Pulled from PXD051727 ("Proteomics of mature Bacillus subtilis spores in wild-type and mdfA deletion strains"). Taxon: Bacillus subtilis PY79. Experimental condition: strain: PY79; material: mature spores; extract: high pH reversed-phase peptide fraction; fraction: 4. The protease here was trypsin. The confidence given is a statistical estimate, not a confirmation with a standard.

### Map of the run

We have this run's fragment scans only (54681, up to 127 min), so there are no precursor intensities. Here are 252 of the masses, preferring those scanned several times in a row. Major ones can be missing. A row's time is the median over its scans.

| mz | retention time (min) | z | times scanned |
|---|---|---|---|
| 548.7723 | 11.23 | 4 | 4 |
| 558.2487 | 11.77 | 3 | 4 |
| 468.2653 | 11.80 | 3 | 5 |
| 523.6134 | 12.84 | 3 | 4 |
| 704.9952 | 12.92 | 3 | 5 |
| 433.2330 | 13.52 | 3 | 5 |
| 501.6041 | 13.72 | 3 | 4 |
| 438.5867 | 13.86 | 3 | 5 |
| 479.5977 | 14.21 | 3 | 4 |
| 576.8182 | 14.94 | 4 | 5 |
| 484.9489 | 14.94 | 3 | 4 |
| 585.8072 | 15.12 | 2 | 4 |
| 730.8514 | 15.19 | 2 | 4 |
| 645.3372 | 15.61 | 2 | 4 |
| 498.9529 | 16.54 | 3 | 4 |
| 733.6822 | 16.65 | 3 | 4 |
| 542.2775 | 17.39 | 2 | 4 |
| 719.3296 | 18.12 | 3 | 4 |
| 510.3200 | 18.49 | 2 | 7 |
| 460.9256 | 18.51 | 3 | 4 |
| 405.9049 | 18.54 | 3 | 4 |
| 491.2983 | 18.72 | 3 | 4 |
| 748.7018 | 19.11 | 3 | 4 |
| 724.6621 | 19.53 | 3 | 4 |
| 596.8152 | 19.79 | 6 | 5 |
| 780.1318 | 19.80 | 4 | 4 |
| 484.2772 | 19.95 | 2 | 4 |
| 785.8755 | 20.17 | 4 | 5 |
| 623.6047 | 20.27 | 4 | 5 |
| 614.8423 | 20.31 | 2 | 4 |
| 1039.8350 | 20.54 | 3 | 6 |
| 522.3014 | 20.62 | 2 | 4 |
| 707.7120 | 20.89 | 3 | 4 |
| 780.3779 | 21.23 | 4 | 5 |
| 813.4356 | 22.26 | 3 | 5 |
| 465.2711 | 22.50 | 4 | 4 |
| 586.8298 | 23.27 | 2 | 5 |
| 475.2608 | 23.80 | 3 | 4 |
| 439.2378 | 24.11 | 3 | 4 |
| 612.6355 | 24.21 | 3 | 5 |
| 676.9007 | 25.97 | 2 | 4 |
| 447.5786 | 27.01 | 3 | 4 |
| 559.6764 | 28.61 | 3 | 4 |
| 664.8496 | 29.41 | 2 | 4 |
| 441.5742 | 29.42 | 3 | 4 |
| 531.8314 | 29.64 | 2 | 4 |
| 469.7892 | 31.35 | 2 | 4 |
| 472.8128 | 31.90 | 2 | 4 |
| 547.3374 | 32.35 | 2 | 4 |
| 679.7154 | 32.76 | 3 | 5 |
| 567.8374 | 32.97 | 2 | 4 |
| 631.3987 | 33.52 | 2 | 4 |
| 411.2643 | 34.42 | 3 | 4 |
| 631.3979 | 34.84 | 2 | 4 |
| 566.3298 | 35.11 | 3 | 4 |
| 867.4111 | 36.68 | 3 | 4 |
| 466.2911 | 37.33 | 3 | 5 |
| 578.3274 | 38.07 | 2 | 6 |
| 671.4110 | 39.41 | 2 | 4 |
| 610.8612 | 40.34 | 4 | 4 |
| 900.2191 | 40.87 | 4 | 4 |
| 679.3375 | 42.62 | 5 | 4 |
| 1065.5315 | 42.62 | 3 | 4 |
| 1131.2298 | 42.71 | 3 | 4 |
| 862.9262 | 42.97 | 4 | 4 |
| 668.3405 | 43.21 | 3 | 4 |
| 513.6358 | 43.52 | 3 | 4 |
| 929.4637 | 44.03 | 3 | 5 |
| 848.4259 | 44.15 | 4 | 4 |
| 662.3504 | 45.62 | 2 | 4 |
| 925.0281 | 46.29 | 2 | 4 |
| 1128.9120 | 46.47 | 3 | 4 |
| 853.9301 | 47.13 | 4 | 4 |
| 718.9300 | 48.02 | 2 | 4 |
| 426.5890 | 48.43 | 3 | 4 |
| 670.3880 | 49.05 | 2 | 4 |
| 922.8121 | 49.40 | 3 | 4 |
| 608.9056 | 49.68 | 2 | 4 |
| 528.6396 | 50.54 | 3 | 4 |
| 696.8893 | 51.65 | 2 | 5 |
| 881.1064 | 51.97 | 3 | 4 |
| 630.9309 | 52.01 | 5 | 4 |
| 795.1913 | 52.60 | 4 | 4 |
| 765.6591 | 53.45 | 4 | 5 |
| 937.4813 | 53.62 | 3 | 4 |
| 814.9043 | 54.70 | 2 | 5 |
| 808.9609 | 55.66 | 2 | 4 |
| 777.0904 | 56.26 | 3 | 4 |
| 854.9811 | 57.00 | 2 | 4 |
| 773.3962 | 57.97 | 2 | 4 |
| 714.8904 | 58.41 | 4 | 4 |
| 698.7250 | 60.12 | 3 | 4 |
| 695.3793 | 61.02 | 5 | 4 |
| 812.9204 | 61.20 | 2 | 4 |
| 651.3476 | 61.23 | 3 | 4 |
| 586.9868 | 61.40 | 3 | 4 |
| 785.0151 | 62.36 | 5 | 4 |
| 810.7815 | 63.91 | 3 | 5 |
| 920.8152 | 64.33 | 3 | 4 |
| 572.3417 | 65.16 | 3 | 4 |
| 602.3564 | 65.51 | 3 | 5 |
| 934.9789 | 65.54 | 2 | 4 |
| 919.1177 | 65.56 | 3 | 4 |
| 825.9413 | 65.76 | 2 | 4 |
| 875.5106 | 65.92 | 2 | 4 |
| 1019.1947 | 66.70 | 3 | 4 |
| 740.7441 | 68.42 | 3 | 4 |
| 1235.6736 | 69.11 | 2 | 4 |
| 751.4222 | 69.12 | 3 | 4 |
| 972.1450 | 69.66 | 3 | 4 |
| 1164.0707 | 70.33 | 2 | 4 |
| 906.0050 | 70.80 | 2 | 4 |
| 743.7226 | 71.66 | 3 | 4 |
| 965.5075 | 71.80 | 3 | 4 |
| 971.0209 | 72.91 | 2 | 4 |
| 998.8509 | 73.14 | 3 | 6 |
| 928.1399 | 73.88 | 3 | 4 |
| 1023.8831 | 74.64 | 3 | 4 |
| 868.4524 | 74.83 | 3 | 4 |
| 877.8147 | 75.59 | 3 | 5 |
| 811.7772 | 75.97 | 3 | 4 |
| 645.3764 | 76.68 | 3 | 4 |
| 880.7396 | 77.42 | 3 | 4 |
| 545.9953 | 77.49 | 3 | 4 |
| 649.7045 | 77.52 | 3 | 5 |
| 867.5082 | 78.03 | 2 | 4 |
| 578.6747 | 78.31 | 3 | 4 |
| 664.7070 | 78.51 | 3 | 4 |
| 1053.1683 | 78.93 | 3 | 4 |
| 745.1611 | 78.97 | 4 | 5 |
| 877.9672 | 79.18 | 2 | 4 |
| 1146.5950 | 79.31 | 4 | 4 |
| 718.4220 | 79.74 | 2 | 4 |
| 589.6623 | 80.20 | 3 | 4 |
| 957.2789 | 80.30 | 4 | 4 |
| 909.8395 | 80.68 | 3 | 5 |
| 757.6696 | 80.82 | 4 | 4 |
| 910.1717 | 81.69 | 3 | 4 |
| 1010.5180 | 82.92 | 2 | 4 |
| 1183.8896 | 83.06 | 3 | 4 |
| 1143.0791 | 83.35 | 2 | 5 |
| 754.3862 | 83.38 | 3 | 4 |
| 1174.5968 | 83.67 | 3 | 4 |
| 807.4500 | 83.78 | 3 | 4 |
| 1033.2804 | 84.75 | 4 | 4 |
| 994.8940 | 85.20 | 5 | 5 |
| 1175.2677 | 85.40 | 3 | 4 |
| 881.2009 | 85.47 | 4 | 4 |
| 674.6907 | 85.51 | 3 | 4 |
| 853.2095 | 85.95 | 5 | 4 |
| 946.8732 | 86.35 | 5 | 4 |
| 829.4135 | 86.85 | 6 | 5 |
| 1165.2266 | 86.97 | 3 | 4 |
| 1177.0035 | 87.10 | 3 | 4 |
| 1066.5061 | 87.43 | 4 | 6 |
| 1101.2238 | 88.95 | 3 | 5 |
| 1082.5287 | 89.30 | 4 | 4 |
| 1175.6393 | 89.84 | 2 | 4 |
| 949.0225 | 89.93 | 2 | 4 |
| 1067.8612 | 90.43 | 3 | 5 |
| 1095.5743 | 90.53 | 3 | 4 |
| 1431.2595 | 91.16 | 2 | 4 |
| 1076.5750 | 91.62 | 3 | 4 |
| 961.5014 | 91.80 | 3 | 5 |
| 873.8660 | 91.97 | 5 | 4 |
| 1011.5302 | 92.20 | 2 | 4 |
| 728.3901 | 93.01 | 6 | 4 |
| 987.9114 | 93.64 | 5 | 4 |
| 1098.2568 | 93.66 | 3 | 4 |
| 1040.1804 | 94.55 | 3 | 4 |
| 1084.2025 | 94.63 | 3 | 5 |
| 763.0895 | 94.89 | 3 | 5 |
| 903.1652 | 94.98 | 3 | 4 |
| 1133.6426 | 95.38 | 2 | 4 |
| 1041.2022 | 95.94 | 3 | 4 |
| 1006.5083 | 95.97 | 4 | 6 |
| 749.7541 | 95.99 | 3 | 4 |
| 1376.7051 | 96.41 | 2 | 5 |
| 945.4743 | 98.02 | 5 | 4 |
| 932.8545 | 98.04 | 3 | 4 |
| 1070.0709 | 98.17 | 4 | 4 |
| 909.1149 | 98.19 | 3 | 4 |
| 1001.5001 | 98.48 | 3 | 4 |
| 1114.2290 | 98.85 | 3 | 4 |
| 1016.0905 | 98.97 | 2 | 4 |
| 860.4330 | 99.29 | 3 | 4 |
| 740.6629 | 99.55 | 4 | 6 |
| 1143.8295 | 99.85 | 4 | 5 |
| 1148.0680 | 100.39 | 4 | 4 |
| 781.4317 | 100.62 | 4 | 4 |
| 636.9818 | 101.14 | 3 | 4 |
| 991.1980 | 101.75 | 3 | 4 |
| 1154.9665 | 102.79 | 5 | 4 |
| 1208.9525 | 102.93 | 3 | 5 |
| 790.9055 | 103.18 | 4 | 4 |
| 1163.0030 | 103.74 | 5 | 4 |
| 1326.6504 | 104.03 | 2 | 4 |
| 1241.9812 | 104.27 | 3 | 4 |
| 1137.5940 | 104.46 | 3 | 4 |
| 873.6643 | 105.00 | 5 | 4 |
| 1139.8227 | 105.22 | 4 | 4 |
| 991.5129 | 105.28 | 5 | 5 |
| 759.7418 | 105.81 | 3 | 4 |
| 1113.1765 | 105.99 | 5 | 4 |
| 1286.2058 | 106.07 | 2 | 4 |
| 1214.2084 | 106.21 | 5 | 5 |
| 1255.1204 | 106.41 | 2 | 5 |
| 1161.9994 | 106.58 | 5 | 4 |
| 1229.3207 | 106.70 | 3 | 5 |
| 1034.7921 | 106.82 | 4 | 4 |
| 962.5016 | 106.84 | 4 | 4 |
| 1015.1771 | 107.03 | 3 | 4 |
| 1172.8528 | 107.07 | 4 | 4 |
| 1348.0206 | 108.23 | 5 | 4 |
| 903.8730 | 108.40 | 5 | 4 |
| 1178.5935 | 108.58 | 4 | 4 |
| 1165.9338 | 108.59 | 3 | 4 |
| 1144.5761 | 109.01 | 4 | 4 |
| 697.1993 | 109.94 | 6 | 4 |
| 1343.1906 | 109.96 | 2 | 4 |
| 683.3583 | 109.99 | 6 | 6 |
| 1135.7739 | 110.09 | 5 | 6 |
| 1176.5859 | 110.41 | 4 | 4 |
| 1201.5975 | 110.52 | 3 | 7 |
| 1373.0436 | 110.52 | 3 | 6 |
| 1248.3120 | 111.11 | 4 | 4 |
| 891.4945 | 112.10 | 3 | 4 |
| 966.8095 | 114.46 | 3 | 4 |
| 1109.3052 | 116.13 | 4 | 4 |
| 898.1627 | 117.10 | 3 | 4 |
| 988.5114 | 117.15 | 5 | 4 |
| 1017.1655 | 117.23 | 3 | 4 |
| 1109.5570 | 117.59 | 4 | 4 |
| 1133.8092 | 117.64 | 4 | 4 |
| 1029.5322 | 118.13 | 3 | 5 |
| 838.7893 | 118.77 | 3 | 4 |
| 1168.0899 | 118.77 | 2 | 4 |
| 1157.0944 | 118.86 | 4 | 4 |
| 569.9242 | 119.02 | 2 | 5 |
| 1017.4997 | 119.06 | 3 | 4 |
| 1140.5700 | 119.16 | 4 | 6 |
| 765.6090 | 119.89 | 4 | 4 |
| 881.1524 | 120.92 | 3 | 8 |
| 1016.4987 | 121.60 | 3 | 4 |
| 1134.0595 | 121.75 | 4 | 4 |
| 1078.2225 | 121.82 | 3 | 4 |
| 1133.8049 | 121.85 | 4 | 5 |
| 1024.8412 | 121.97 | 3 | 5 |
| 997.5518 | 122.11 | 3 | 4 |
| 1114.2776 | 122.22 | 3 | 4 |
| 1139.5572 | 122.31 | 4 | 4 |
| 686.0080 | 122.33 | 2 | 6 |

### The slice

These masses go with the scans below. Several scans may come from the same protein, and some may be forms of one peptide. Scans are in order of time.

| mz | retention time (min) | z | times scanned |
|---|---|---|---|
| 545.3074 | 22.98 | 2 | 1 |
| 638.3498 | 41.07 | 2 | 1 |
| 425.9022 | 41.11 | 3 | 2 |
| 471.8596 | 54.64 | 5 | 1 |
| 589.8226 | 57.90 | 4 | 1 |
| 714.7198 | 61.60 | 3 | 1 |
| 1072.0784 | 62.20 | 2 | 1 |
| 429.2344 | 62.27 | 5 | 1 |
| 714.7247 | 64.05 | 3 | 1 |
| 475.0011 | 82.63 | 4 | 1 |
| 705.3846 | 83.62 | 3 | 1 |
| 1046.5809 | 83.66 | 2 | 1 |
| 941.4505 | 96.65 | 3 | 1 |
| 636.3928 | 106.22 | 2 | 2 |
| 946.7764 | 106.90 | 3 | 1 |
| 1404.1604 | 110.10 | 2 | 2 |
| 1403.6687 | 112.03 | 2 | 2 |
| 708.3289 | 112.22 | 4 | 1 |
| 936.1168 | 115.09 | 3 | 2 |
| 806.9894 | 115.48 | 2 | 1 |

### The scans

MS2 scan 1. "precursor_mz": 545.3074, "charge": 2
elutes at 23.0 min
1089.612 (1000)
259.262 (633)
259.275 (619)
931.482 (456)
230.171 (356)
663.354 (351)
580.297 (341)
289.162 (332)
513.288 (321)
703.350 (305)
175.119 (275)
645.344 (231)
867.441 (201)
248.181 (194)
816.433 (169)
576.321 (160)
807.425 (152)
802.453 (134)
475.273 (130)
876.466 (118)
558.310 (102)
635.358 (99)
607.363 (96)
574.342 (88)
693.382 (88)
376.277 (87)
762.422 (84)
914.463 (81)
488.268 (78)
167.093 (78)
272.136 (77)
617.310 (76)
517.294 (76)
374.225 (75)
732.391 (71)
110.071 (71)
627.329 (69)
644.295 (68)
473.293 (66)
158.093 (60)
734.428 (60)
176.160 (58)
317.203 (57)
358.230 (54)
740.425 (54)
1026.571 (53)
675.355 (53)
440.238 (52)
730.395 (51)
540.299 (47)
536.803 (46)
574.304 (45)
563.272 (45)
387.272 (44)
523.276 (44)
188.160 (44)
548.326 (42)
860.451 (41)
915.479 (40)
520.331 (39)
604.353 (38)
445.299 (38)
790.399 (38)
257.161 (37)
Peaks accounted for: 175.12 -> y1 +R, 387.27 -> y3 +LV, 732.39 -> y6 +SEE, 358.23 -> b1 +(tmt)-Q, 574.30 -> b3 +SE, 703.35 -> b4 +E, 816.43 -> b5 +L, 158.09 -> y1-NH3, 257.16 -> y2-NH3, 675.36 -> a4, 1089.61 -> parent, 230.17 -> whole tag
Possible identities:
1. (tmt)-QSEELVR: probable, 90%

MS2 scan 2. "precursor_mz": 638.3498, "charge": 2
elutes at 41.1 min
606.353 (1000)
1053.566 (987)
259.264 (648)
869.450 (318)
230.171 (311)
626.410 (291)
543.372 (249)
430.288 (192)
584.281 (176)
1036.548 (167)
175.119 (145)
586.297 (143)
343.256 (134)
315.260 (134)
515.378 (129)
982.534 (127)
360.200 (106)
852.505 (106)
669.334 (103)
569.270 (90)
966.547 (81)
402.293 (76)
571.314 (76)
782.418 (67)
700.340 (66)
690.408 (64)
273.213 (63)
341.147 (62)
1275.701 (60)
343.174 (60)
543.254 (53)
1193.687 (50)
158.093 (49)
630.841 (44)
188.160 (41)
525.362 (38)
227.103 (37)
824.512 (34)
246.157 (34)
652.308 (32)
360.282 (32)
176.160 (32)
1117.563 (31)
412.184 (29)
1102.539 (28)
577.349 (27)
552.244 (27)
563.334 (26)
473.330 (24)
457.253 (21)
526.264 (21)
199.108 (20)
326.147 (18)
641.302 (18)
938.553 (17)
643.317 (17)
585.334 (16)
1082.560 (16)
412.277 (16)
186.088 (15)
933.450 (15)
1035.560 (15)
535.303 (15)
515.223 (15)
Peaks accounted for: 175.12 -> y1 +R, 246.16 -> y2 +A, 360.20 -> y3 +N, 586.30 -> y5 +PE, 933.45 -> y8 +SLM(ox), 343.26 -> b1 +(tmt)-L, 430.29 -> b2 +S, 543.37 -> b3 +L, 690.41 -> b4 +M(ox), 158.09 -> y1-NH3, 343.17 -> y3-NH3, 569.27 -> y5-NH3, 669.33 -> y6-CH4SO, 782.42 -> y7-CH4SO, 869.45 -> y8-CH4SO, 412.28 -> b2-H2O, 525.36 -> b3-H2O, 626.41 -> b4-CH4SO, 852.51 -> b6-CH4SO, 966.55 -> b7-CH4SO, 315.26 -> a1, 402.29 -> a2, 515.38 -> a3, 606.35 -> parent-CH4SO++, 1275.70 -> parent, 341.15 -> internal PEN, 412.18 -> internal PENA, 230.17 -> whole tag
Possible identities:
1. (tmt)-LSLM(ox)PENAR: confident, 99%

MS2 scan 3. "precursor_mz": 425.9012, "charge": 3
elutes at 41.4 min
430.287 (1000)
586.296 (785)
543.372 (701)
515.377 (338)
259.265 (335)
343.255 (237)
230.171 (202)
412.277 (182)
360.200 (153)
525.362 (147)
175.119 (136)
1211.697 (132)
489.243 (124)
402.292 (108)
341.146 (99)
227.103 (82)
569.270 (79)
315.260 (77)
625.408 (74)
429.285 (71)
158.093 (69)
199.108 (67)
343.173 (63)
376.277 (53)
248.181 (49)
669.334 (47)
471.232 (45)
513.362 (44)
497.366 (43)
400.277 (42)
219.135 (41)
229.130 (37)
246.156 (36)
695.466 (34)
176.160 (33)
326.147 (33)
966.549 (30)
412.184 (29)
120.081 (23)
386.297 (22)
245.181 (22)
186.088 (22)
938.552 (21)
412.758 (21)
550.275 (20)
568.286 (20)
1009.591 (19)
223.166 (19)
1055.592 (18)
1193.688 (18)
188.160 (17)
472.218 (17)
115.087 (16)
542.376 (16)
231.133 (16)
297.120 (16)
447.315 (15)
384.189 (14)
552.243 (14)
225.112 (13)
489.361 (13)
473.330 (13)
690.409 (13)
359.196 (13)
Same neutral mass as scan 2, at another charge and at about the same time. Shared peaks include scan 2's b1, b2, b3, b4, y1, y2, y3 and y5.
Peaks accounted for: 175.12 -> y1 +R, 246.16 -> y2 +A, 360.20 -> y3 +N, 489.24 -> y4 +E, 586.30 -> y5 +P, 343.26 -> b1 +(tmt)-L, 430.29 -> b2 +S, 543.37 -> b3 +L, 690.41 -> b4 +M(ox), 158.09 -> y1-NH3, 229.13 -> y2-NH3, 343.17 -> y3-NH3, 471.23 -> y4-H2O, 472.22 -> y4-NH3, 568.29 -> y5-H2O, 569.27 -> y5-NH3, 669.33 -> y6-CH4SO, 412.28 -> b2-H2O, 525.36 -> b3-H2O, 966.55 -> b7-CH4SO, 315.26 -> a1, 402.29 -> a2, 515.38 -> a3, 186.09 -> internal NA, 199.11 -> internal PE-CO, 227.10 -> internal PE, 341.15 -> internal PEN, 412.18 -> internal PENA, 230.17 -> whole tag
Possible identities:
1. (tmt)-LSLM(ox)PENAR: confident, 99%

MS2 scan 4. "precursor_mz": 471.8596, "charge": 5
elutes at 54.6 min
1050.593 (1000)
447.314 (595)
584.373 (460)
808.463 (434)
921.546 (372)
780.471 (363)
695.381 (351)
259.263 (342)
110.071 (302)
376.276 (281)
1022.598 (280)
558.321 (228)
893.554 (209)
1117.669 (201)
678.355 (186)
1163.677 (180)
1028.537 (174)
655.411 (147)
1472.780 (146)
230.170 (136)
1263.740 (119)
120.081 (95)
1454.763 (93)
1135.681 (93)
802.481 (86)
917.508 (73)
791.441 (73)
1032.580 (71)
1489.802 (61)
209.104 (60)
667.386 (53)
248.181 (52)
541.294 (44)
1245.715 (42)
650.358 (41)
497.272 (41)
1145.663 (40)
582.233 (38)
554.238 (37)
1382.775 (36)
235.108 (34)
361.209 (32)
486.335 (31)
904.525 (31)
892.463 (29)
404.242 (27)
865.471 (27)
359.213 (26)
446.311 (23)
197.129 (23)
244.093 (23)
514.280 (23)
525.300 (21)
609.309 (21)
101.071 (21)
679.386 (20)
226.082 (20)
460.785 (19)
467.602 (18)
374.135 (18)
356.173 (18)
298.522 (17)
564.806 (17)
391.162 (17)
Peaks accounted for: 376.28 -> y1 +K(tmt), 447.31 -> y2 +A, 584.37 -> y3 +H, 655.41 -> y4 +A, 802.48 -> y5 +F, 917.51 -> y6 +D, 558.32 -> b3 +(tmt)-GRD, 695.38 -> b4 +H, 808.46 -> b5 +L, 921.55 -> b6 +L, 1050.59 -> b7 +E, 1163.68 -> b8 +L, 1028.54 -> y7-NH3, 514.28 -> y7-H2O++, 541.29 -> b3-NH3, 678.36 -> b4-NH3, 791.44 -> b5-NH3, 904.53 -> b6-NH3, 1032.58 -> b7-H2O, 1145.66 -> b8-H2O, 1489.80 -> b11-CH4SO, 667.39 -> a4, 780.47 -> a5, 893.55 -> a6, 1022.60 -> a7, 1135.68 -> a8, 209.10 -> internal AH, 244.09 -> internal QD, 356.17 -> internal FAH, 391.16 -> internal QDF, 101.07 -> imm. Q, 110.07 -> imm. H, 120.08 -> imm. F, 230.17 -> whole tag
Possible identities:
1. (tmt)-GRDHLLELM(ox)QDFAHAK(tmt): confident, 99%

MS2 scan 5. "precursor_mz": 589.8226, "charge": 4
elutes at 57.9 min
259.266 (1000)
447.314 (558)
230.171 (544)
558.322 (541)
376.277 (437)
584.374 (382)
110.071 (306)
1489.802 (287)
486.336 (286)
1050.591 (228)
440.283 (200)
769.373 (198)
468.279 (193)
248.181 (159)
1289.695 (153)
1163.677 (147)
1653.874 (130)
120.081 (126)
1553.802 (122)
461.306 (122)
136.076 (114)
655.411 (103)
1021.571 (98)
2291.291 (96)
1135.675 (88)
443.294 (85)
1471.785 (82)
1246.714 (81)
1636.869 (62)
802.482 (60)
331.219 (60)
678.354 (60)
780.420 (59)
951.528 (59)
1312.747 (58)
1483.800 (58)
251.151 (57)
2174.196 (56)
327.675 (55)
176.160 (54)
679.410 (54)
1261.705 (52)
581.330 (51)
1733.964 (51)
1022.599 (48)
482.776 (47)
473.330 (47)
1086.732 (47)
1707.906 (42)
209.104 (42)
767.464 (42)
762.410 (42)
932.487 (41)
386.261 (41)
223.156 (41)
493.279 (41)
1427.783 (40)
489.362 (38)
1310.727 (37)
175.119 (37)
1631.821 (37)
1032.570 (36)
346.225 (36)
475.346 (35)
Peaks accounted for: 376.28 -> y1 +K(tmt), 447.31 -> y2 +A, 584.37 -> y3 +H, 655.41 -> y4 +A, 802.48 -> y5 +F, 443.29 -> b2 +(tmt)-GR, 558.32 -> b3 +D, 1050.59 -> b7, 1163.68 -> b8 +L, 1553.80 -> b11 +M(ox)QD, 1733.96 -> y13-CH4SO, 678.35 -> b4-NH3, 1246.71 -> b9-CH4SO, 1489.80 -> b11-CH4SO, 1636.87 -> b12-CH4SO, 1707.91 -> b13-CH4SO, 1022.60 -> a7, 1135.68 -> a8, 493.28 -> internal HLLE, 110.07 -> imm. H, 120.08 -> imm. F, 230.17 -> whole tag
Possible identities:
1. (tmt)-GRDHLLELM(ox)QDFAHAK(tmt) as its M+1 isotope: confident, 99%

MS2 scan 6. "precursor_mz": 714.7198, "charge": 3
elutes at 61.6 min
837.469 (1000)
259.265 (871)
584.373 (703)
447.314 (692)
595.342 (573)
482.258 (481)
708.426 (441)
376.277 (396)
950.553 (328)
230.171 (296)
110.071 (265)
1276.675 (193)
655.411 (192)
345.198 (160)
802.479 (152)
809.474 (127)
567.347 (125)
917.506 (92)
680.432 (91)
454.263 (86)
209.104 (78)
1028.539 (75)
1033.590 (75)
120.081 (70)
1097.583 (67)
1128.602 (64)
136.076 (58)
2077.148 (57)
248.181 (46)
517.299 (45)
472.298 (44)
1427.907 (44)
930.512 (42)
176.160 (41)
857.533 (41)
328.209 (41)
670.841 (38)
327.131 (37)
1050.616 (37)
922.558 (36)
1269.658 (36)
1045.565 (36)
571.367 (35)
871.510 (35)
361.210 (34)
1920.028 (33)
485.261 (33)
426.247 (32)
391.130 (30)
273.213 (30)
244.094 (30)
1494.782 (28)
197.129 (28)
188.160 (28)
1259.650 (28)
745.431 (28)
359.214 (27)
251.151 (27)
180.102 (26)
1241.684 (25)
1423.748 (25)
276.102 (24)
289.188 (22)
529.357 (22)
Against scan 4, this peptide measures about 213.12 Da lighter. Shared peaks include that scan's y1, y2, y3, y4, y5 and y6. Shifted by that mass: scan 4's b3 to 345.20 (b1 here), b4 to 482.26 (b2 here), b5 to 595.34 (b3 here), b6 to 708.43 (b4 here), b7 to 837.47 (b5 here).
Peaks accounted for: 376.28 -> y1 +K(tmt), 447.31 -> y2 +A, 584.37 -> y3 +H, 655.41 -> y4 +A, 328.21 -> y4++, 802.48 -> y5 +F, 917.51 -> y6 +D, 1045.57 -> y7 +Q, 345.20 -> b1 +(tmt)-D, 482.26 -> b2 +H, 595.34 -> b3 +L, 708.43 -> b4 +L, 837.47 -> b5 +E, 950.55 -> b6 +L, 1097.58 -> b7 +M(ox), 670.84 -> b9++ +QD, 1028.54 -> y7-NH3, 1128.60 -> y8-CH4SO, 1241.68 -> y9-CH4SO, 1033.59 -> b7-CH4SO, 1276.68 -> b9-CH4SO, 1423.75 -> b10-CH4SO, 1494.78 -> b11-CH4SO, 454.26 -> a2, 567.35 -> a3, 680.43 -> a4, 809.47 -> a5, 922.56 -> a6, 209.10 -> internal AH, 244.09 -> internal QD, 251.15 -> internal HL, 276.10 -> internal M(ox)Q, 391.13 -> internal M(ox)QD, 110.07 -> imm. H, 120.08 -> imm. F, 230.17 -> whole tag
Possible identities:
1. (tmt)-DHLLELM(ox)QDFAHAK(tmt): confident, 99%

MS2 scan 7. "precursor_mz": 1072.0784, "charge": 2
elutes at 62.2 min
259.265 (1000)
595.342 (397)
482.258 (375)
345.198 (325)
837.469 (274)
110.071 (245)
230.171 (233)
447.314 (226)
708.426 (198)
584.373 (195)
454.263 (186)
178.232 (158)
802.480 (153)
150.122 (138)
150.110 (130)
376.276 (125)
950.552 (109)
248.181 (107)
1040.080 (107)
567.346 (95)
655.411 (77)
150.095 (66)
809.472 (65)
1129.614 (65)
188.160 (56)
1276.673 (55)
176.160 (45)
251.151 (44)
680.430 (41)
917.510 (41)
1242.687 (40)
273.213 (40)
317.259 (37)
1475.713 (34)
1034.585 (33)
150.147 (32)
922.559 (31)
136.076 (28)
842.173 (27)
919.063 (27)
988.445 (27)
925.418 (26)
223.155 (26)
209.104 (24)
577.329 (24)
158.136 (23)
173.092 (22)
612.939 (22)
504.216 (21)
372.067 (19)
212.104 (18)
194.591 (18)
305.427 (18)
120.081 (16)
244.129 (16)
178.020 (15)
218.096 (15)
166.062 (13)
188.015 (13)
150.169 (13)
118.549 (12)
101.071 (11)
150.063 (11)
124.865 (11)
Peaks accounted for: 376.28 -> y1 +K(tmt), 447.31 -> y2 +A, 584.37 -> y3 +H, 655.41 -> y4 +A, 802.48 -> y5 +F, 917.51 -> y6 +D, 345.20 -> b1 +(tmt)-D, 482.26 -> b2 +H, 595.34 -> b3 +L, 708.43 -> b4 +L, 837.47 -> b5 +E, 950.55 -> b6 +L, 577.33 -> b3-H2O, 1276.67 -> b9-CH4SO, 454.26 -> a2, 567.35 -> a3, 680.43 -> a4, 809.47 -> a5, 922.56 -> a6, 209.10 -> internal AH, 223.16 -> internal HL-CO, 251.15 -> internal HL, 504.22 -> internal LM(ox)QD, 101.07 -> imm. Q, 110.07 -> imm. H, 120.08 -> imm. F, 230.17 -> whole tag
Possible identities:
1. (tmt)-DHLLELM(ox)QDFAHAK(tmt) as its M+1 isotope: confident, 99%

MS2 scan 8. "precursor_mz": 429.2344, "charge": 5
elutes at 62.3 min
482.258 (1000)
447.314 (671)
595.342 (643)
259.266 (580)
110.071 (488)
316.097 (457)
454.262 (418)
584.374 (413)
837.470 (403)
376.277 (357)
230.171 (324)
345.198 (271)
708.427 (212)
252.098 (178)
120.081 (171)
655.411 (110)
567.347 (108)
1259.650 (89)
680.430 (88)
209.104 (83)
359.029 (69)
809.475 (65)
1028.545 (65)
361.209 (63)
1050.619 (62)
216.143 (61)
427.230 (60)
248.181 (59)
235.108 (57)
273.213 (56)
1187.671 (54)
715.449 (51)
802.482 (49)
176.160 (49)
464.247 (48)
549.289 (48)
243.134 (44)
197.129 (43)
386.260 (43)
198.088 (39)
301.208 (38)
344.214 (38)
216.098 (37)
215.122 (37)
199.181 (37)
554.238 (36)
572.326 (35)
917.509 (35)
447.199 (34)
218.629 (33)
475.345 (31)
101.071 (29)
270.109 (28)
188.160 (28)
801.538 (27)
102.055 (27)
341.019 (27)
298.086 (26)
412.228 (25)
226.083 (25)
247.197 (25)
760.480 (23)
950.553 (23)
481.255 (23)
The same neutral mass as scan 6, in a different charge state. The peaks in common include that scan's b5, b6, y1, y2, y3, y4, y5 and y6.
Peaks accounted for: 376.28 -> y1 +K(tmt), 447.31 -> y2 +A, 584.37 -> y3 +H, 655.41 -> y4 +A, 802.48 -> y5 +F, 917.51 -> y6 +D, 345.20 -> b1 +(tmt)-D, 482.26 -> b2 +H, 595.34 -> b3 +L, 708.43 -> b4 +L, 837.47 -> b5 +E, 950.55 -> b6 +L, 1028.55 -> y7-NH3, 464.25 -> b2-H2O, 454.26 -> a2, 567.35 -> a3, 680.43 -> a4, 809.48 -> a5, 209.10 -> internal AH, 243.13 -> internal LE, 101.07 -> imm. Q, 102.06 -> imm. E, 110.07 -> imm. H, 120.08 -> imm. F, 230.17 -> whole tag
Possible identities:
1. (tmt)-DHLLELM(ox)QDFAHAK(tmt): confident, 99%

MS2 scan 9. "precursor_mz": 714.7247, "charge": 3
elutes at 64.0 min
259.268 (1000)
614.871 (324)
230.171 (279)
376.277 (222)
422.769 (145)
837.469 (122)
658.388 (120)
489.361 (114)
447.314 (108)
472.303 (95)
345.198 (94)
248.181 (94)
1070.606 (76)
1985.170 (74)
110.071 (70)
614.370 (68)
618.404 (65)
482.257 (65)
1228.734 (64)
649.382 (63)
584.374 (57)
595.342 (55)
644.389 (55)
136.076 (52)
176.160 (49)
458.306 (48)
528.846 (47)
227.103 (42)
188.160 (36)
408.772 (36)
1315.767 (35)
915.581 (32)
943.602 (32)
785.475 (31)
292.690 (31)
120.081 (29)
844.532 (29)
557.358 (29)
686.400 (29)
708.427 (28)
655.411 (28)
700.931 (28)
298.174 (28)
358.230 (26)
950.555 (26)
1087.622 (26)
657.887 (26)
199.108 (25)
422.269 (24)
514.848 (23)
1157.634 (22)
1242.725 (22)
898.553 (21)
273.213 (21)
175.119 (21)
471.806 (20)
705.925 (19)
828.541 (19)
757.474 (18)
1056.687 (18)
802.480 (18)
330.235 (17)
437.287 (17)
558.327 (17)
Same precursor as scan 6, but 2 min later. Shared peaks include scan 6's b4, b5, b6, y1, y2, y3, y4 and y5.
Peaks accounted for: 376.28 -> y1 +K(tmt), 447.31 -> y2 +A, 584.37 -> y3 +H, 292.69 -> y3++, 655.41 -> y4 +A, 802.48 -> y5 +F, 345.20 -> b1 +(tmt)-D, 482.26 -> b2 +H, 595.34 -> b3 +L, 298.17 -> b3++, 708.43 -> b4 +L, 837.47 -> b5 +E, 950.56 -> b6 +L, 110.07 -> imm. H, 120.08 -> imm. F, 230.17 -> whole tag
Possible identities:
1. (tmt)-DHLLELM(ox)QDFAHAK(tmt): probable, 90%

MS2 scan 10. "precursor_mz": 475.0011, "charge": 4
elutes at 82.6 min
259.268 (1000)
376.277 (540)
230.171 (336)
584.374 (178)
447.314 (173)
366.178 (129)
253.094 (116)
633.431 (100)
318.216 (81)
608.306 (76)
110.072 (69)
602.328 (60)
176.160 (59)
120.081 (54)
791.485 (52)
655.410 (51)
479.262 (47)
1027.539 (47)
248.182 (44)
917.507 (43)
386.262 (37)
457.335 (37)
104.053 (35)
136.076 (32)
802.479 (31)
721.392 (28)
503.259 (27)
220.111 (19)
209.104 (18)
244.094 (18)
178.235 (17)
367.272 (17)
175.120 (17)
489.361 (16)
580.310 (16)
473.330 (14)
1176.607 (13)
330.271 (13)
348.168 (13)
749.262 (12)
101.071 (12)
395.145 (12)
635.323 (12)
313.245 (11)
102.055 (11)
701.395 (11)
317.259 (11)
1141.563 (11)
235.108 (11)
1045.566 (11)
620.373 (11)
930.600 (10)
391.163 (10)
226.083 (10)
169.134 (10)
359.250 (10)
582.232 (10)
Compared with scan 8, this peptide measures about 245.16 Da lighter. Shared peaks include that scan's y1, y2, y3, y4, y5 and y6.
Peaks accounted for: 376.28 -> y1 +K(tmt), 447.31 -> y2 +A, 584.37 -> y3 +H, 655.41 -> y4 +A, 802.48 -> y5 +F, 917.51 -> y6 +D, 1045.57 -> y7 +Q, 1176.61 -> y8 +M, 253.09 -> b2 +DH, 366.18 -> b3 +L, 479.26 -> b4 +L, 608.31 -> b5 +E, 721.39 -> b6 +L, 359.25 -> y1-NH3, 348.17 -> b3-H2O, 580.31 -> a5, 209.10 -> internal AH, 244.09 -> internal QD, 391.16 -> internal QDF, 101.07 -> imm. Q, 102.06 -> imm. E, 104.05 -> imm. M, 110.07 -> imm. H, 120.08 -> imm. F, 230.17 -> whole tag
Possible identities:
1. DHLLELMQDFAHAK(tmt): confident, 99%

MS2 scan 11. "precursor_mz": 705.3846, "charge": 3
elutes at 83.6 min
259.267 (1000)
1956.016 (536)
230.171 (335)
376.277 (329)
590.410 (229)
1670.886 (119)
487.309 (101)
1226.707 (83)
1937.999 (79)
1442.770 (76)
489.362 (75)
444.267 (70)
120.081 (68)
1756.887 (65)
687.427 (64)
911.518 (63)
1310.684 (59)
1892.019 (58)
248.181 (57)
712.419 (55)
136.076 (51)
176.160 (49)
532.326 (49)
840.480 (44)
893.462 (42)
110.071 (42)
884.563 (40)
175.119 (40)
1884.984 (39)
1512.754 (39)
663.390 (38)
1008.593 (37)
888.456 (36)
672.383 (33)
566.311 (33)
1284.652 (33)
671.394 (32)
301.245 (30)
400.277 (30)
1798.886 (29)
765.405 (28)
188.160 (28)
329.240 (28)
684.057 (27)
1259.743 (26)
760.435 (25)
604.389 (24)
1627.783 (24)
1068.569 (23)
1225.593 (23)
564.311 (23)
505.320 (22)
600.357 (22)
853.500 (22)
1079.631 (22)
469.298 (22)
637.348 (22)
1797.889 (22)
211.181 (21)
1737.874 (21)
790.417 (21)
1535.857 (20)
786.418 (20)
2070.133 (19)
Peaks accounted for: no assignments
Possible identities: unassigned

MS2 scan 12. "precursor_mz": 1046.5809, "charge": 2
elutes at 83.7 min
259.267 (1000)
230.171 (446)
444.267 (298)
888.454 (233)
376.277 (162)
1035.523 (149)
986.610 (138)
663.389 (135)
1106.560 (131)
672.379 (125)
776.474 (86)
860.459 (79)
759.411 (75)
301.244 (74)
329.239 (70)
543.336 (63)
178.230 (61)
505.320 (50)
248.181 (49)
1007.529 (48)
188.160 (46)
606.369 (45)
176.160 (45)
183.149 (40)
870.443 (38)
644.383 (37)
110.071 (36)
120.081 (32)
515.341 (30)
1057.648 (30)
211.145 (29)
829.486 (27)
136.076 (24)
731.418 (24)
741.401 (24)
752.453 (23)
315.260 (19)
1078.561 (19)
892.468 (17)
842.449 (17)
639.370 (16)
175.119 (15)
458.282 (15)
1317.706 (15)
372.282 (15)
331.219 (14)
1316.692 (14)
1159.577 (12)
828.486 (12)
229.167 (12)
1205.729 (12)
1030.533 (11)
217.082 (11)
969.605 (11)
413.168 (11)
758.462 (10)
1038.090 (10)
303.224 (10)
Peaks accounted for: 376.28 -> y1 +K(tmt), 505.32 -> y2 +E, 606.37 -> y3 +T, 663.39 -> y4 +G, 776.47 -> y5 +I, 986.61 -> y7 +PI, 1057.65 -> y8 +A, 329.24 -> b1 +(tmt)-V, 444.27 -> b2 +D, 543.34 -> b3 +V, 672.38 -> b4 +E, 759.41 -> b5 +S, 888.45 -> b6 +E, 1035.52 -> b7 +F, 1106.56 -> b8 +A, 1316.69 -> b10 +PI, 758.46 -> y5-H2O, 741.40 -> b5-H2O, 870.44 -> b6-H2O, 301.24 -> a1, 515.34 -> a3, 644.38 -> a4, 731.42 -> a5, 860.46 -> a6, 1007.53 -> a7, 1078.56 -> a8, 183.15 -> internal PI-CO, 211.15 -> internal PI, 217.08 -> internal ES, 120.08 -> imm. F, 230.17 -> whole tag, 1317.71 -> b10 M+1
Possible identities:
1. (tmt)-VDVESEFAPIIGTEK(tmt): confident, 99%

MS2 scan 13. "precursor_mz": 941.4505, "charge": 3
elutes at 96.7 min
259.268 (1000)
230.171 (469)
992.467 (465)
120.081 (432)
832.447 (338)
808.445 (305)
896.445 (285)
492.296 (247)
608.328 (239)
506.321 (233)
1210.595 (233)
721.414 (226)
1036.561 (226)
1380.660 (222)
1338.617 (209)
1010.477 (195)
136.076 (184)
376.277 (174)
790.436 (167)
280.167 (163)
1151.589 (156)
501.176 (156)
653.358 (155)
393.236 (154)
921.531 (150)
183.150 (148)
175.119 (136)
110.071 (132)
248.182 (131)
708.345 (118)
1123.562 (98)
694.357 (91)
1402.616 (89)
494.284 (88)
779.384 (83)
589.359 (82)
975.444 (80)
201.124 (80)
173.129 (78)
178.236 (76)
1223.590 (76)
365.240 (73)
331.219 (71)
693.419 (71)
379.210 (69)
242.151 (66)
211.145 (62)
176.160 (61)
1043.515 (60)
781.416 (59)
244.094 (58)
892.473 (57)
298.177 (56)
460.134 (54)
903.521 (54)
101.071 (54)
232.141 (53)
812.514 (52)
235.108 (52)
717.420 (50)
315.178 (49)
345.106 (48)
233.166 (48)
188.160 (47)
Peaks accounted for: 175.12 -> y1 +R, 232.14 -> y2 +G, 379.21 -> y3 +F, 492.30 -> y4 +I, 694.36 -> y6 +SD, 1010.48 -> y8 +W(ox)N, 1123.56 -> y9 +I, 1210.60 -> y10 +S, 393.24 -> b1 +(tmt)-Y, 506.32 -> b2 +L, 653.36 -> b3 +M(ox), 781.42 -> b4 +Q, 896.45 -> b5 +D, 1043.52 -> b6 +F, 1402.62 -> b9 +EDD, 992.47 -> y8-H2O, 589.36 -> b3-CH4SO, 717.42 -> b4-CH4SO, 832.45 -> b5-CH4SO, 1223.59 -> b8-CH4SO, 1338.62 -> b9-CH4SO, 365.24 -> a1, 280.17 -> internal PLS-H2O, 298.18 -> internal PLS, 101.07 -> imm. Q, 120.08 -> imm. F, 136.08 -> imm. Y, 230.17 -> whole tag
Possible identities:
1. (tmt)-YLM(ox)QDFEDDPLSIW(ox)NSDIFGR: likely, 75%

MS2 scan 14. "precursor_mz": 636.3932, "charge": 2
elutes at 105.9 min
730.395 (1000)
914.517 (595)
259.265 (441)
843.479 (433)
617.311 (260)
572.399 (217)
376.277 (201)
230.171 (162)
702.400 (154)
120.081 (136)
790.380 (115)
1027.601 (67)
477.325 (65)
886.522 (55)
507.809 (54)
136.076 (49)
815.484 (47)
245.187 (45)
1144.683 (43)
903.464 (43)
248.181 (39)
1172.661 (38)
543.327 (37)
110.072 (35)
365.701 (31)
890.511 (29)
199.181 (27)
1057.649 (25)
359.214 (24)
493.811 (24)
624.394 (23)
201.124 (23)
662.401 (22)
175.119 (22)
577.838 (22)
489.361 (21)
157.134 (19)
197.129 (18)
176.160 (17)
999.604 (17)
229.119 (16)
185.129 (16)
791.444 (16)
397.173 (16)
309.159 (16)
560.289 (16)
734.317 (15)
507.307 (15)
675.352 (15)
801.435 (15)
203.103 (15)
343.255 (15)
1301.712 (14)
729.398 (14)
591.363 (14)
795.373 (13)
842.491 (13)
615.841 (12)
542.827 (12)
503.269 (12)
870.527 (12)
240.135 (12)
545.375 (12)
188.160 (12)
Peaks accounted for: 245.19 -> y2 +IL, 359.21 -> b1 +(tmt)-E, 503.27 -> b3 +GS, 560.29 -> b4 +G, 617.31 -> b5 +G, 730.40 -> b6 +L, 843.48 -> b7 +I, 914.52 -> b8 +A, 1027.60 -> b9 +I, 702.40 -> a6, 815.48 -> a7, 886.52 -> a8, 999.60 -> a9, 157.13 -> internal IA-CO, 185.13 -> internal IA, 230.17 -> whole tag
Possible identities:
1. (tmt)-EGSGGLIAIIL: confident, 99%

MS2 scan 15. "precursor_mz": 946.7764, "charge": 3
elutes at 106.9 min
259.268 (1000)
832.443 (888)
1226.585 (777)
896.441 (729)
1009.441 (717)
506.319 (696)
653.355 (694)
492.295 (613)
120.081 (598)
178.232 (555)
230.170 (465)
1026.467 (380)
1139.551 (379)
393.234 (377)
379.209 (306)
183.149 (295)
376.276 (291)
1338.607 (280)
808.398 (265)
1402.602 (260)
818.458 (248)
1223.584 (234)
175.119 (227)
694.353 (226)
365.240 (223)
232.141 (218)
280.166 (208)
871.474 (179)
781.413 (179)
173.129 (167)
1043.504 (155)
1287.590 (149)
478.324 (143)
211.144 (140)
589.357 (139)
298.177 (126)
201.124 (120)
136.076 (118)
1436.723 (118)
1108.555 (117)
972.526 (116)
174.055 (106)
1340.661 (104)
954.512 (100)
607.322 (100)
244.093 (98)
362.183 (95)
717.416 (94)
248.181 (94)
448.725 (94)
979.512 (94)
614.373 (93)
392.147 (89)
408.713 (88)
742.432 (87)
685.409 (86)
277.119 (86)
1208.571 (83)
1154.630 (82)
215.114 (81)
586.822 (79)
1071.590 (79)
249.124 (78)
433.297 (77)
Peaks accounted for: 175.12 -> y1 +R, 232.14 -> y2 +G, 379.21 -> y3 +F, 492.30 -> y4 +I, 607.32 -> y5 +D, 694.35 -> y6 +S, 808.40 -> y7 +N, 1026.47 -> y8 +W(diox), 1139.55 -> y9 +I, 1226.59 -> y10 +S, 1436.72 -> y12 +PL, 393.23 -> b1 +(tmt)-Y, 506.32 -> b2 +L, 653.36 -> b3 +M(ox), 781.41 -> b4 +Q, 896.44 -> b5 +D, 1043.50 -> b6 +F, 1287.59 -> b8 +ED, 1402.60 -> b9 +D, 215.11 -> y2-NH3, 362.18 -> y3-NH3, 1009.44 -> y8-NH3, 1208.57 -> y10-H2O, 589.36 -> b3-CH4SO, 717.42 -> b4-CH4SO, 832.44 -> b5-CH4SO, 979.51 -> b6-CH4SO, 1108.56 -> b7-CH4SO, 1223.58 -> b8-CH4SO, 1338.61 -> b9-CH4SO, 365.24 -> a1, 478.32 -> a2, 173.13 -> internal LS-CO, 183.15 -> internal PL-CO, 201.12 -> internal LS, 211.14 -> internal PL, 244.09 -> internal QD, 249.12 -> internal FE-CO, 277.12 -> internal FE, 280.17 -> internal PLS-H2O, 298.18 -> internal PLS, 392.15 -> internal DFE, 120.08 -> imm. F, 136.08 -> imm. Y, 230.17 -> whole tag
Possible identities:
1. (tmt)-YLM(ox)QDFEDDPLSIW(diox)NSDIFGR: probable, 90%

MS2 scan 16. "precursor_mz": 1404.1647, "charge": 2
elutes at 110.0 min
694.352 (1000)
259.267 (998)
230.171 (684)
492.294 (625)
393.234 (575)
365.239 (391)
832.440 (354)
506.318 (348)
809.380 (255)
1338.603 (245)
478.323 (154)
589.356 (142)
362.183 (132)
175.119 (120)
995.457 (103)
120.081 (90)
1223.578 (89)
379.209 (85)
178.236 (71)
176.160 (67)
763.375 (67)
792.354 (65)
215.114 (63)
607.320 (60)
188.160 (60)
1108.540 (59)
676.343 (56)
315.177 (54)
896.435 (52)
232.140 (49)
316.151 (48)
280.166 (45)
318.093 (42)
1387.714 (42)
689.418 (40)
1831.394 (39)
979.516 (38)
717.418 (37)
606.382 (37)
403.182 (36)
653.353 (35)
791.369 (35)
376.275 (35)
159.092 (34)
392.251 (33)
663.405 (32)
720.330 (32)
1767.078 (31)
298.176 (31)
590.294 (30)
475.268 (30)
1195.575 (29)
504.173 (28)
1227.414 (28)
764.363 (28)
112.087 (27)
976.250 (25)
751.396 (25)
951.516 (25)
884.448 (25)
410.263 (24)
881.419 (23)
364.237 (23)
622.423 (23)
Compared with scan 15, this peptide measures about 30.99 Da lighter. Shared peaks include that scan's b3, b5, y1, y2, y3, y4, y5 and y6. Shifted by that mass: scan 15's y8 to 995.46, y9 to 1108.54, y10 to 1195.58.
Peaks accounted for: 175.12 -> y1 +R, 232.14 -> y2 +G, 379.21 -> y3 +F, 492.29 -> y4 +I, 607.32 -> y5 +D, 694.35 -> y6 +S, 809.38 -> y7 +N(deam), 995.46 -> y8 +W, 1108.54 -> y9 +I, 1195.58 -> y10 +S, 393.23 -> b1 +(tmt)-Y, 506.32 -> b2 +L, 653.35 -> b3 +M(ox), 896.44 -> b5 +QD, 215.11 -> y2-NH3, 362.18 -> y3-NH3, 475.27 -> y4-NH3, 590.29 -> y5-NH3, 676.34 -> y6-H2O, 791.37 -> y7-H2O, 792.35 -> y7-NH3, 589.36 -> b3-CH4SO, 717.42 -> b4-CH4SO, 832.44 -> b5-CH4SO, 979.52 -> b6-CH4SO, 1223.58 -> b8-CH4SO, 1338.60 -> b9-CH4SO, 365.24 -> a1, 478.32 -> a2, 280.17 -> internal PLS-H2O, 298.18 -> internal PLS, 316.15 -> internal SDI, 318.09 -> internal N(deam)SD, 504.17 -> internal WN(deam)SD, 112.09 -> imm. R-NH3, 120.08 -> imm. F, 159.09 -> imm. W, 230.17 -> whole tag
Possible identities:
1. (tmt)-YLM(ox)QDFEDDPLSIWN(deam)SDIFGR: confident, 99%

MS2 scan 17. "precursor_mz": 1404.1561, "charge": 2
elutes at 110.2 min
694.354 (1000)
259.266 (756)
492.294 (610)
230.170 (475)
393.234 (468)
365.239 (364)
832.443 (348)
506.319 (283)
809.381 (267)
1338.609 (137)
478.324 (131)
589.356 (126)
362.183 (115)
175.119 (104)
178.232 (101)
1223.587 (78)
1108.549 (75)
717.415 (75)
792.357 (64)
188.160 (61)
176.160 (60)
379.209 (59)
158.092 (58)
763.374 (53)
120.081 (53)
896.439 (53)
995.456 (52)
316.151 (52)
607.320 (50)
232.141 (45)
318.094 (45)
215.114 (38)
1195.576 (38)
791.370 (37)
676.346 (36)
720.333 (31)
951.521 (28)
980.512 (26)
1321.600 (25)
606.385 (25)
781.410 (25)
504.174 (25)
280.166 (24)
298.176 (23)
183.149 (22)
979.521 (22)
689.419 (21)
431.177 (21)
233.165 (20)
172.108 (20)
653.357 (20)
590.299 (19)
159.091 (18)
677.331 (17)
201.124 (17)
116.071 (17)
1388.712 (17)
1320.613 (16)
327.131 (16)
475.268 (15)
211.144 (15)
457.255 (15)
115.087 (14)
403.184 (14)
Same precursor as scan 16 and at about the same time. The peaks in common include that scan's y3, y4, y5, y6, y7, y8, y9 and y10.
Peaks accounted for: 175.12 -> y1 +R, 232.14 -> y2 +G, 379.21 -> y3 +F, 492.29 -> y4 +I, 607.32 -> y5 +D, 694.35 -> y6 +S, 809.38 -> y7 +N(deam), 995.46 -> y8 +W, 1108.55 -> y9 +I, 1195.58 -> y10 +S, 393.23 -> b1 +(tmt)-Y, 506.32 -> b2 +L, 653.36 -> b3 +M(ox), 781.41 -> b4 +Q, 896.44 -> b5 +D, 158.09 -> y1-NH3, 215.11 -> y2-NH3, 362.18 -> y3-NH3, 475.27 -> y4-NH3, 590.30 -> y5-NH3, 676.35 -> y6-H2O, 677.33 -> y6-NH3, 791.37 -> y7-H2O, 792.36 -> y7-NH3, 589.36 -> b3-CH4SO, 717.42 -> b4-CH4SO, 832.44 -> b5-CH4SO, 1223.59 -> b8-CH4SO, 1338.61 -> b9-CH4SO, 365.24 -> a1, 478.32 -> a2, 183.15 -> internal PL-CO, 201.12 -> internal LS, 211.14 -> internal PL, 280.17 -> internal PLS-H2O, 298.18 -> internal PLS, 316.15 -> internal SDI, 318.09 -> internal N(deam)SD, 431.18 -> internal N(deam)SDI, 504.17 -> internal WN(deam)SD, 120.08 -> imm. F, 159.09 -> imm. W, 230.17 -> whole tag
Possible identities:
1. (tmt)-YLM(ox)QDFEDDPLSIWN(deam)SDIFGR: confident, 99%

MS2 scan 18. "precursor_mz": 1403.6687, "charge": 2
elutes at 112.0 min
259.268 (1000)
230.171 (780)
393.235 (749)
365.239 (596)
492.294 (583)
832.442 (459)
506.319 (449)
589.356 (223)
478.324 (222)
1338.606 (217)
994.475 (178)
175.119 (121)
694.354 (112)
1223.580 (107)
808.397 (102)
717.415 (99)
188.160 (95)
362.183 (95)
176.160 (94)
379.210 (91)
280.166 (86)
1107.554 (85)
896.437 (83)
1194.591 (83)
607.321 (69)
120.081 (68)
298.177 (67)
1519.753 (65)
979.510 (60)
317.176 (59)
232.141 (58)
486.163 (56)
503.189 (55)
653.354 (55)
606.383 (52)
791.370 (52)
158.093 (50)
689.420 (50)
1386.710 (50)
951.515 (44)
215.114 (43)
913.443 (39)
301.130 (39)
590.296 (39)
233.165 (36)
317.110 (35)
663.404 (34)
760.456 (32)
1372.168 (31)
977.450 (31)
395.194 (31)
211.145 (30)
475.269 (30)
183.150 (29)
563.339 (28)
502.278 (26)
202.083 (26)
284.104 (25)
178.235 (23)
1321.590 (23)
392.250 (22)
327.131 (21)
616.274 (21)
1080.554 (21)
Compared with scan 17, the neutral mass is about 0.97 Da lighter. The peaks in common include that scan's b3, b5, y1, y2, y3, y4, y5 and y6. Shifted by that mass: scan 17's y7 to 808.40, y8 to 994.48, y9 to 1107.55, y10 to 1194.59.
Peaks accounted for: 175.12 -> y1 +R, 232.14 -> y2 +G, 379.21 -> y3 +F, 492.29 -> y4 +I, 607.32 -> y5 +D, 694.35 -> y6 +S, 808.40 -> y7 +N, 994.48 -> y8 +W, 1107.55 -> y9 +I, 1194.59 -> y10 +S, 1519.75 -> y13 +DPL, 393.24 -> b1 +(tmt)-Y, 506.32 -> b2 +L, 653.35 -> b3 +M(ox), 896.44 -> b5 +QD, 158.09 -> y1-NH3, 215.11 -> y2-NH3, 362.18 -> y3-NH3, 475.27 -> y4-NH3, 590.30 -> y5-NH3, 791.37 -> y7-NH3, 977.45 -> y8-NH3, 1386.71 -> y12-H2O, 589.36 -> b3-CH4SO, 717.42 -> b4-CH4SO, 832.44 -> b5-CH4SO, 979.51 -> b6-CH4SO, 1223.58 -> b8-CH4SO, 1338.61 -> b9-CH4SO, 365.24 -> a1, 478.32 -> a2, 183.15 -> internal PL-CO, 202.08 -> internal NS, 211.15 -> internal PL, 280.17 -> internal PLS-H2O, 298.18 -> internal PLS, 301.13 -> internal WN, 317.11 -> internal NSD, 503.19 -> internal WNSD, 120.08 -> imm. F, 230.17 -> whole tag
Possible identities:
1. (tmt)-YLM(ox)QDFEDDPLSIWNSDIFGR: confident, 99%

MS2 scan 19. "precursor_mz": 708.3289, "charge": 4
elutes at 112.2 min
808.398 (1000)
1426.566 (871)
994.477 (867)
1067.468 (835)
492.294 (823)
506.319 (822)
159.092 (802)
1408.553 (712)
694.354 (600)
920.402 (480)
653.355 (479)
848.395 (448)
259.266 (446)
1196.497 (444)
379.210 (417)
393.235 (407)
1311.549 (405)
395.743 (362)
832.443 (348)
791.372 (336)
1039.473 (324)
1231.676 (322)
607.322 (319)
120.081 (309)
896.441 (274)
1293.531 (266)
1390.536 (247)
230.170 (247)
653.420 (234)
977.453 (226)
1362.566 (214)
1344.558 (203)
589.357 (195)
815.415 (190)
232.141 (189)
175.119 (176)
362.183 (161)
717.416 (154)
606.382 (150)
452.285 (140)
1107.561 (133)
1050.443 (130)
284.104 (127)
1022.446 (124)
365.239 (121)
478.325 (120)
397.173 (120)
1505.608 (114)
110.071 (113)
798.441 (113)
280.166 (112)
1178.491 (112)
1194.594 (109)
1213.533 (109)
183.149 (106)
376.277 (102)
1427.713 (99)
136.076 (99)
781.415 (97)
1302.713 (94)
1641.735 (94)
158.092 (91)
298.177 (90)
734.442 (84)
Compared with scan 18, this peptide measures about 23.96 Da heavier. Recurring here: that scan's y3, y4, y5, y6, y7, y8, y9 and y10. Shifted by that mass: scan 18's b5 to 920.40.
Peaks accounted for: 175.12 -> y1 +R, 232.14 -> y2 +G, 379.21 -> y3 +F, 492.29 -> y4 +I, 607.32 -> y5 +D, 694.35 -> y6 +S, 808.40 -> y7 +N, 994.48 -> y8 +W, 1107.56 -> y9 +I, 1194.59 -> y10 +S, 393.24 -> b1 +(tmt)-Y, 506.32 -> b2 +L, 653.36 -> b3 +M(ox), 781.42 -> b4 +Q, 920.40 -> b5 +D(al), 1067.47 -> b6 +F, 1311.55 -> b8 +ED, 1426.57 -> b9 +D, 158.09 -> y1-NH3, 362.18 -> y3-NH3, 791.37 -> y7-NH3, 977.45 -> y8-NH3, 589.36 -> b3-CH4SO, 717.42 -> b4-CH4SO, 1050.44 -> b6-NH3, 1178.49 -> b7-H2O, 1293.53 -> b8-H2O, 1362.57 -> b9-CH4SO, 1408.55 -> b9-H2O, 1505.61 -> b10-H2O, 365.24 -> a1, 478.33 -> a2, 1039.47 -> a6, 280.17 -> internal PLS-H2O, 298.18 -> internal PLS, 120.08 -> imm. F, 136.08 -> imm. Y, 159.09 -> imm. W, 230.17 -> whole tag
Possible identities:
1. (tmt)-YLM(ox)QDFEDDPLSIWNSDIFGR and an aluminium ion in place of three protons (+23.958 Da), position not fixed by the fragments: probable, 90%

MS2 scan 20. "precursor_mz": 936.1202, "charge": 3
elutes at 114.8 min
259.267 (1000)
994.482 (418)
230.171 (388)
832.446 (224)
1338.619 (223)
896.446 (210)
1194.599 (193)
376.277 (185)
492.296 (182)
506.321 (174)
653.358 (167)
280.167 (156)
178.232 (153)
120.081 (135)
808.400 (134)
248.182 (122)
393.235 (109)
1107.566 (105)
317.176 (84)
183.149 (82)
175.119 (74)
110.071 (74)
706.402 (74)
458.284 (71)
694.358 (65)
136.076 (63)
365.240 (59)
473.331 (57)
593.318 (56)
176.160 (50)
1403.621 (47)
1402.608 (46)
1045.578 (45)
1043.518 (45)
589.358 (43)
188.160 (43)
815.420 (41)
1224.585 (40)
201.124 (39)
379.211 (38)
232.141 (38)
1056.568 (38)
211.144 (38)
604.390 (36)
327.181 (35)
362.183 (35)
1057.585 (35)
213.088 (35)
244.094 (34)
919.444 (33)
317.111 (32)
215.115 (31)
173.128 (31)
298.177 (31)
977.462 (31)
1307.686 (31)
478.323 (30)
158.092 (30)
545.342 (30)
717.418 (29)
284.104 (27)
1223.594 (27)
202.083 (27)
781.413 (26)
The same neutral mass as scan 18, at another charge, but 3 min later. The peaks in common include that scan's y2, y3, y4, y6, y7, y8, y9 and y10.
Peaks accounted for: 175.12 -> y1 +R, 232.14 -> y2 +G, 379.21 -> y3 +F, 492.30 -> y4 +I, 694.36 -> y6 +SD, 808.40 -> y7 +N, 994.48 -> y8 +W, 1107.57 -> y9 +I, 1194.60 -> y10 +S, 1307.69 -> y11 +L, 393.24 -> b1 +(tmt)-Y, 506.32 -> b2 +L, 653.36 -> b3 +M(ox), 781.41 -> b4 +Q, 896.45 -> b5 +D, 1043.52 -> b6 +F, 1402.61 -> b9 +EDD, 158.09 -> y1-NH3, 215.12 -> y2-NH3, 362.18 -> y3-NH3, 977.46 -> y8-NH3, 589.36 -> b3-CH4SO, 717.42 -> b4-CH4SO, 832.45 -> b5-CH4SO, 1223.59 -> b8-CH4SO, 1338.62 -> b9-CH4SO, 365.24 -> a1, 478.32 -> a2, 280.17 -> internal PLS-H2O, 298.18 -> internal PLS, 317.11 -> internal NSD, 120.08 -> imm. F, 136.08 -> imm. Y, 230.17 -> whole tag, 1403.62 -> b9 M+1
Possible identities:
1. (tmt)-YLM(ox)QDFEDDPLSIWNSDIFGR: probable, 90%

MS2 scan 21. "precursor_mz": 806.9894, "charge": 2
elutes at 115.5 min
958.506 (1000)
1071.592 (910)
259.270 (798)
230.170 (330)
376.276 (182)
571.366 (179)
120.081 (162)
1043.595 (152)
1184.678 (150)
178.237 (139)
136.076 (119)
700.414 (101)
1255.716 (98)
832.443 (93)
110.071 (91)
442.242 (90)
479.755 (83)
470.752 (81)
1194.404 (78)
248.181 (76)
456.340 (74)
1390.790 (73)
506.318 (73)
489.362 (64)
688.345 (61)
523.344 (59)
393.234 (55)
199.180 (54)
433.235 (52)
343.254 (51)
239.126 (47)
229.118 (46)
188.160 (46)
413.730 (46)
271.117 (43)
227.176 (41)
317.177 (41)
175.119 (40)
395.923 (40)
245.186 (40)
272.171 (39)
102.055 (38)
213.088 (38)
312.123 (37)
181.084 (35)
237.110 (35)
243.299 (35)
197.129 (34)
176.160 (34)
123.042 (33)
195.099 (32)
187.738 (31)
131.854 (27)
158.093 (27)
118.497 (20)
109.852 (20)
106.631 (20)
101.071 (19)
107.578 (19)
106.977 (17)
Relative to scan 14, the neutral mass is about 341.19 Da heavier. Shared peaks include scan 14's y2. Shifted by that mass: scan 14's b1 to 700.41 (b4 here), b5 to 958.51 (b8 here), b6 to 1071.59 (b9 here), b7 to 1184.68 (b10 here), b8 to 1255.72 (b11 here).
Peaks accounted for: 245.19 -> y2 +IL, 343.25 -> b1 +(tmt)-I, 456.34 -> b2 +I, 571.37 -> b3 +N(deam), 700.41 -> b4 +E, 958.51 -> b8, 1071.59 -> b9 +L, 1184.68 -> b10 +I, 1255.72 -> b11 +A, 227.18 -> y2-H2O, 1043.60 -> a9, 102.06 -> imm. E, 230.17 -> whole tag
Possible identities:
1. (tmt)-IIN(deam)EGSGGLIAIIL: confident, 99%

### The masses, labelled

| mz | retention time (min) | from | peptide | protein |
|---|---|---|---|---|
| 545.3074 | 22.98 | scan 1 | (tmt)-QSEELVR | spoIVA |
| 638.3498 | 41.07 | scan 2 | (tmt)-LSLM(ox)PENAR | spoIVA |
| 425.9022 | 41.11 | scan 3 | (tmt)-LSLM(ox)PENAR | spoIVA |
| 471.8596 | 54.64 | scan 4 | (tmt)-GRDHLLELM(ox)QDFAHAK(tmt) | spoIVA |
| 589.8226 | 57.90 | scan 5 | (tmt)-GRDHLLELM(ox)QDFAHAK(tmt) as its M+1 isotope | spoIVA |
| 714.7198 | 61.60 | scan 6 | (tmt)-DHLLELM(ox)QDFAHAK(tmt) | spoIVA |
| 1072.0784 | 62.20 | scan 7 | (tmt)-DHLLELM(ox)QDFAHAK(tmt) as its M+1 isotope | spoIVA |
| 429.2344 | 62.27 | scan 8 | (tmt)-DHLLELM(ox)QDFAHAK(tmt) | spoIVA |
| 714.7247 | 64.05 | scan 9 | (tmt)-DHLLELM(ox)QDFAHAK(tmt) | spoIVA |
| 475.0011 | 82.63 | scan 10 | DHLLELMQDFAHAK(tmt) | spoIVA |
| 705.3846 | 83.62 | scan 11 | unknown | - |
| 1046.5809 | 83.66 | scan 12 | (tmt)-VDVESEFAPIIGTEK(tmt) | spoIVA |
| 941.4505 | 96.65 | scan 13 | (tmt)-YLM(ox)QDFEDDPLSIW(ox)NSDIFGR (uncertain) | spoIVA, if the peptide is right |
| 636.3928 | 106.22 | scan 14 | (tmt)-EGSGGLIAIIL | spoIVA |
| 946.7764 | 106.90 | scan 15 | (tmt)-YLM(ox)QDFEDDPLSIW(diox)NSDIFGR | spoIVA |
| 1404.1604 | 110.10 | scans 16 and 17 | (tmt)-YLM(ox)QDFEDDPLSIWN(deam)SDIFGR | spoIVA |
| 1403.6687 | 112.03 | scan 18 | (tmt)-YLM(ox)QDFEDDPLSIWNSDIFGR | spoIVA |
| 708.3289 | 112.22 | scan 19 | (tmt)-YLM(ox)QDFEDDPLSIWNSDIFGR and an aluminium ion in place of three protons (+23.958 Da), position not fixed by the fragments | spoIVA |
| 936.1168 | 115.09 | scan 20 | (tmt)-YLM(ox)QDFEDDPLSIWNSDIFGR | spoIVA |
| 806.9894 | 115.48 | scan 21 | (tmt)-IIN(deam)EGSGGLIAIIL | spoIVA |

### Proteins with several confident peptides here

- Scans 1, 2, 3, 4, 5, 6, 7, 8, 9, 10, 12, 14, 15, 16, 17, 18, 19, 20 and 21: 8 peptides of Stage IV sporulation protein A (spoIVA, P35149). These scans cover residues 332-347, 405-447, 461-469 and 479-492 of its 492 residues. Scan 13 may belong here too.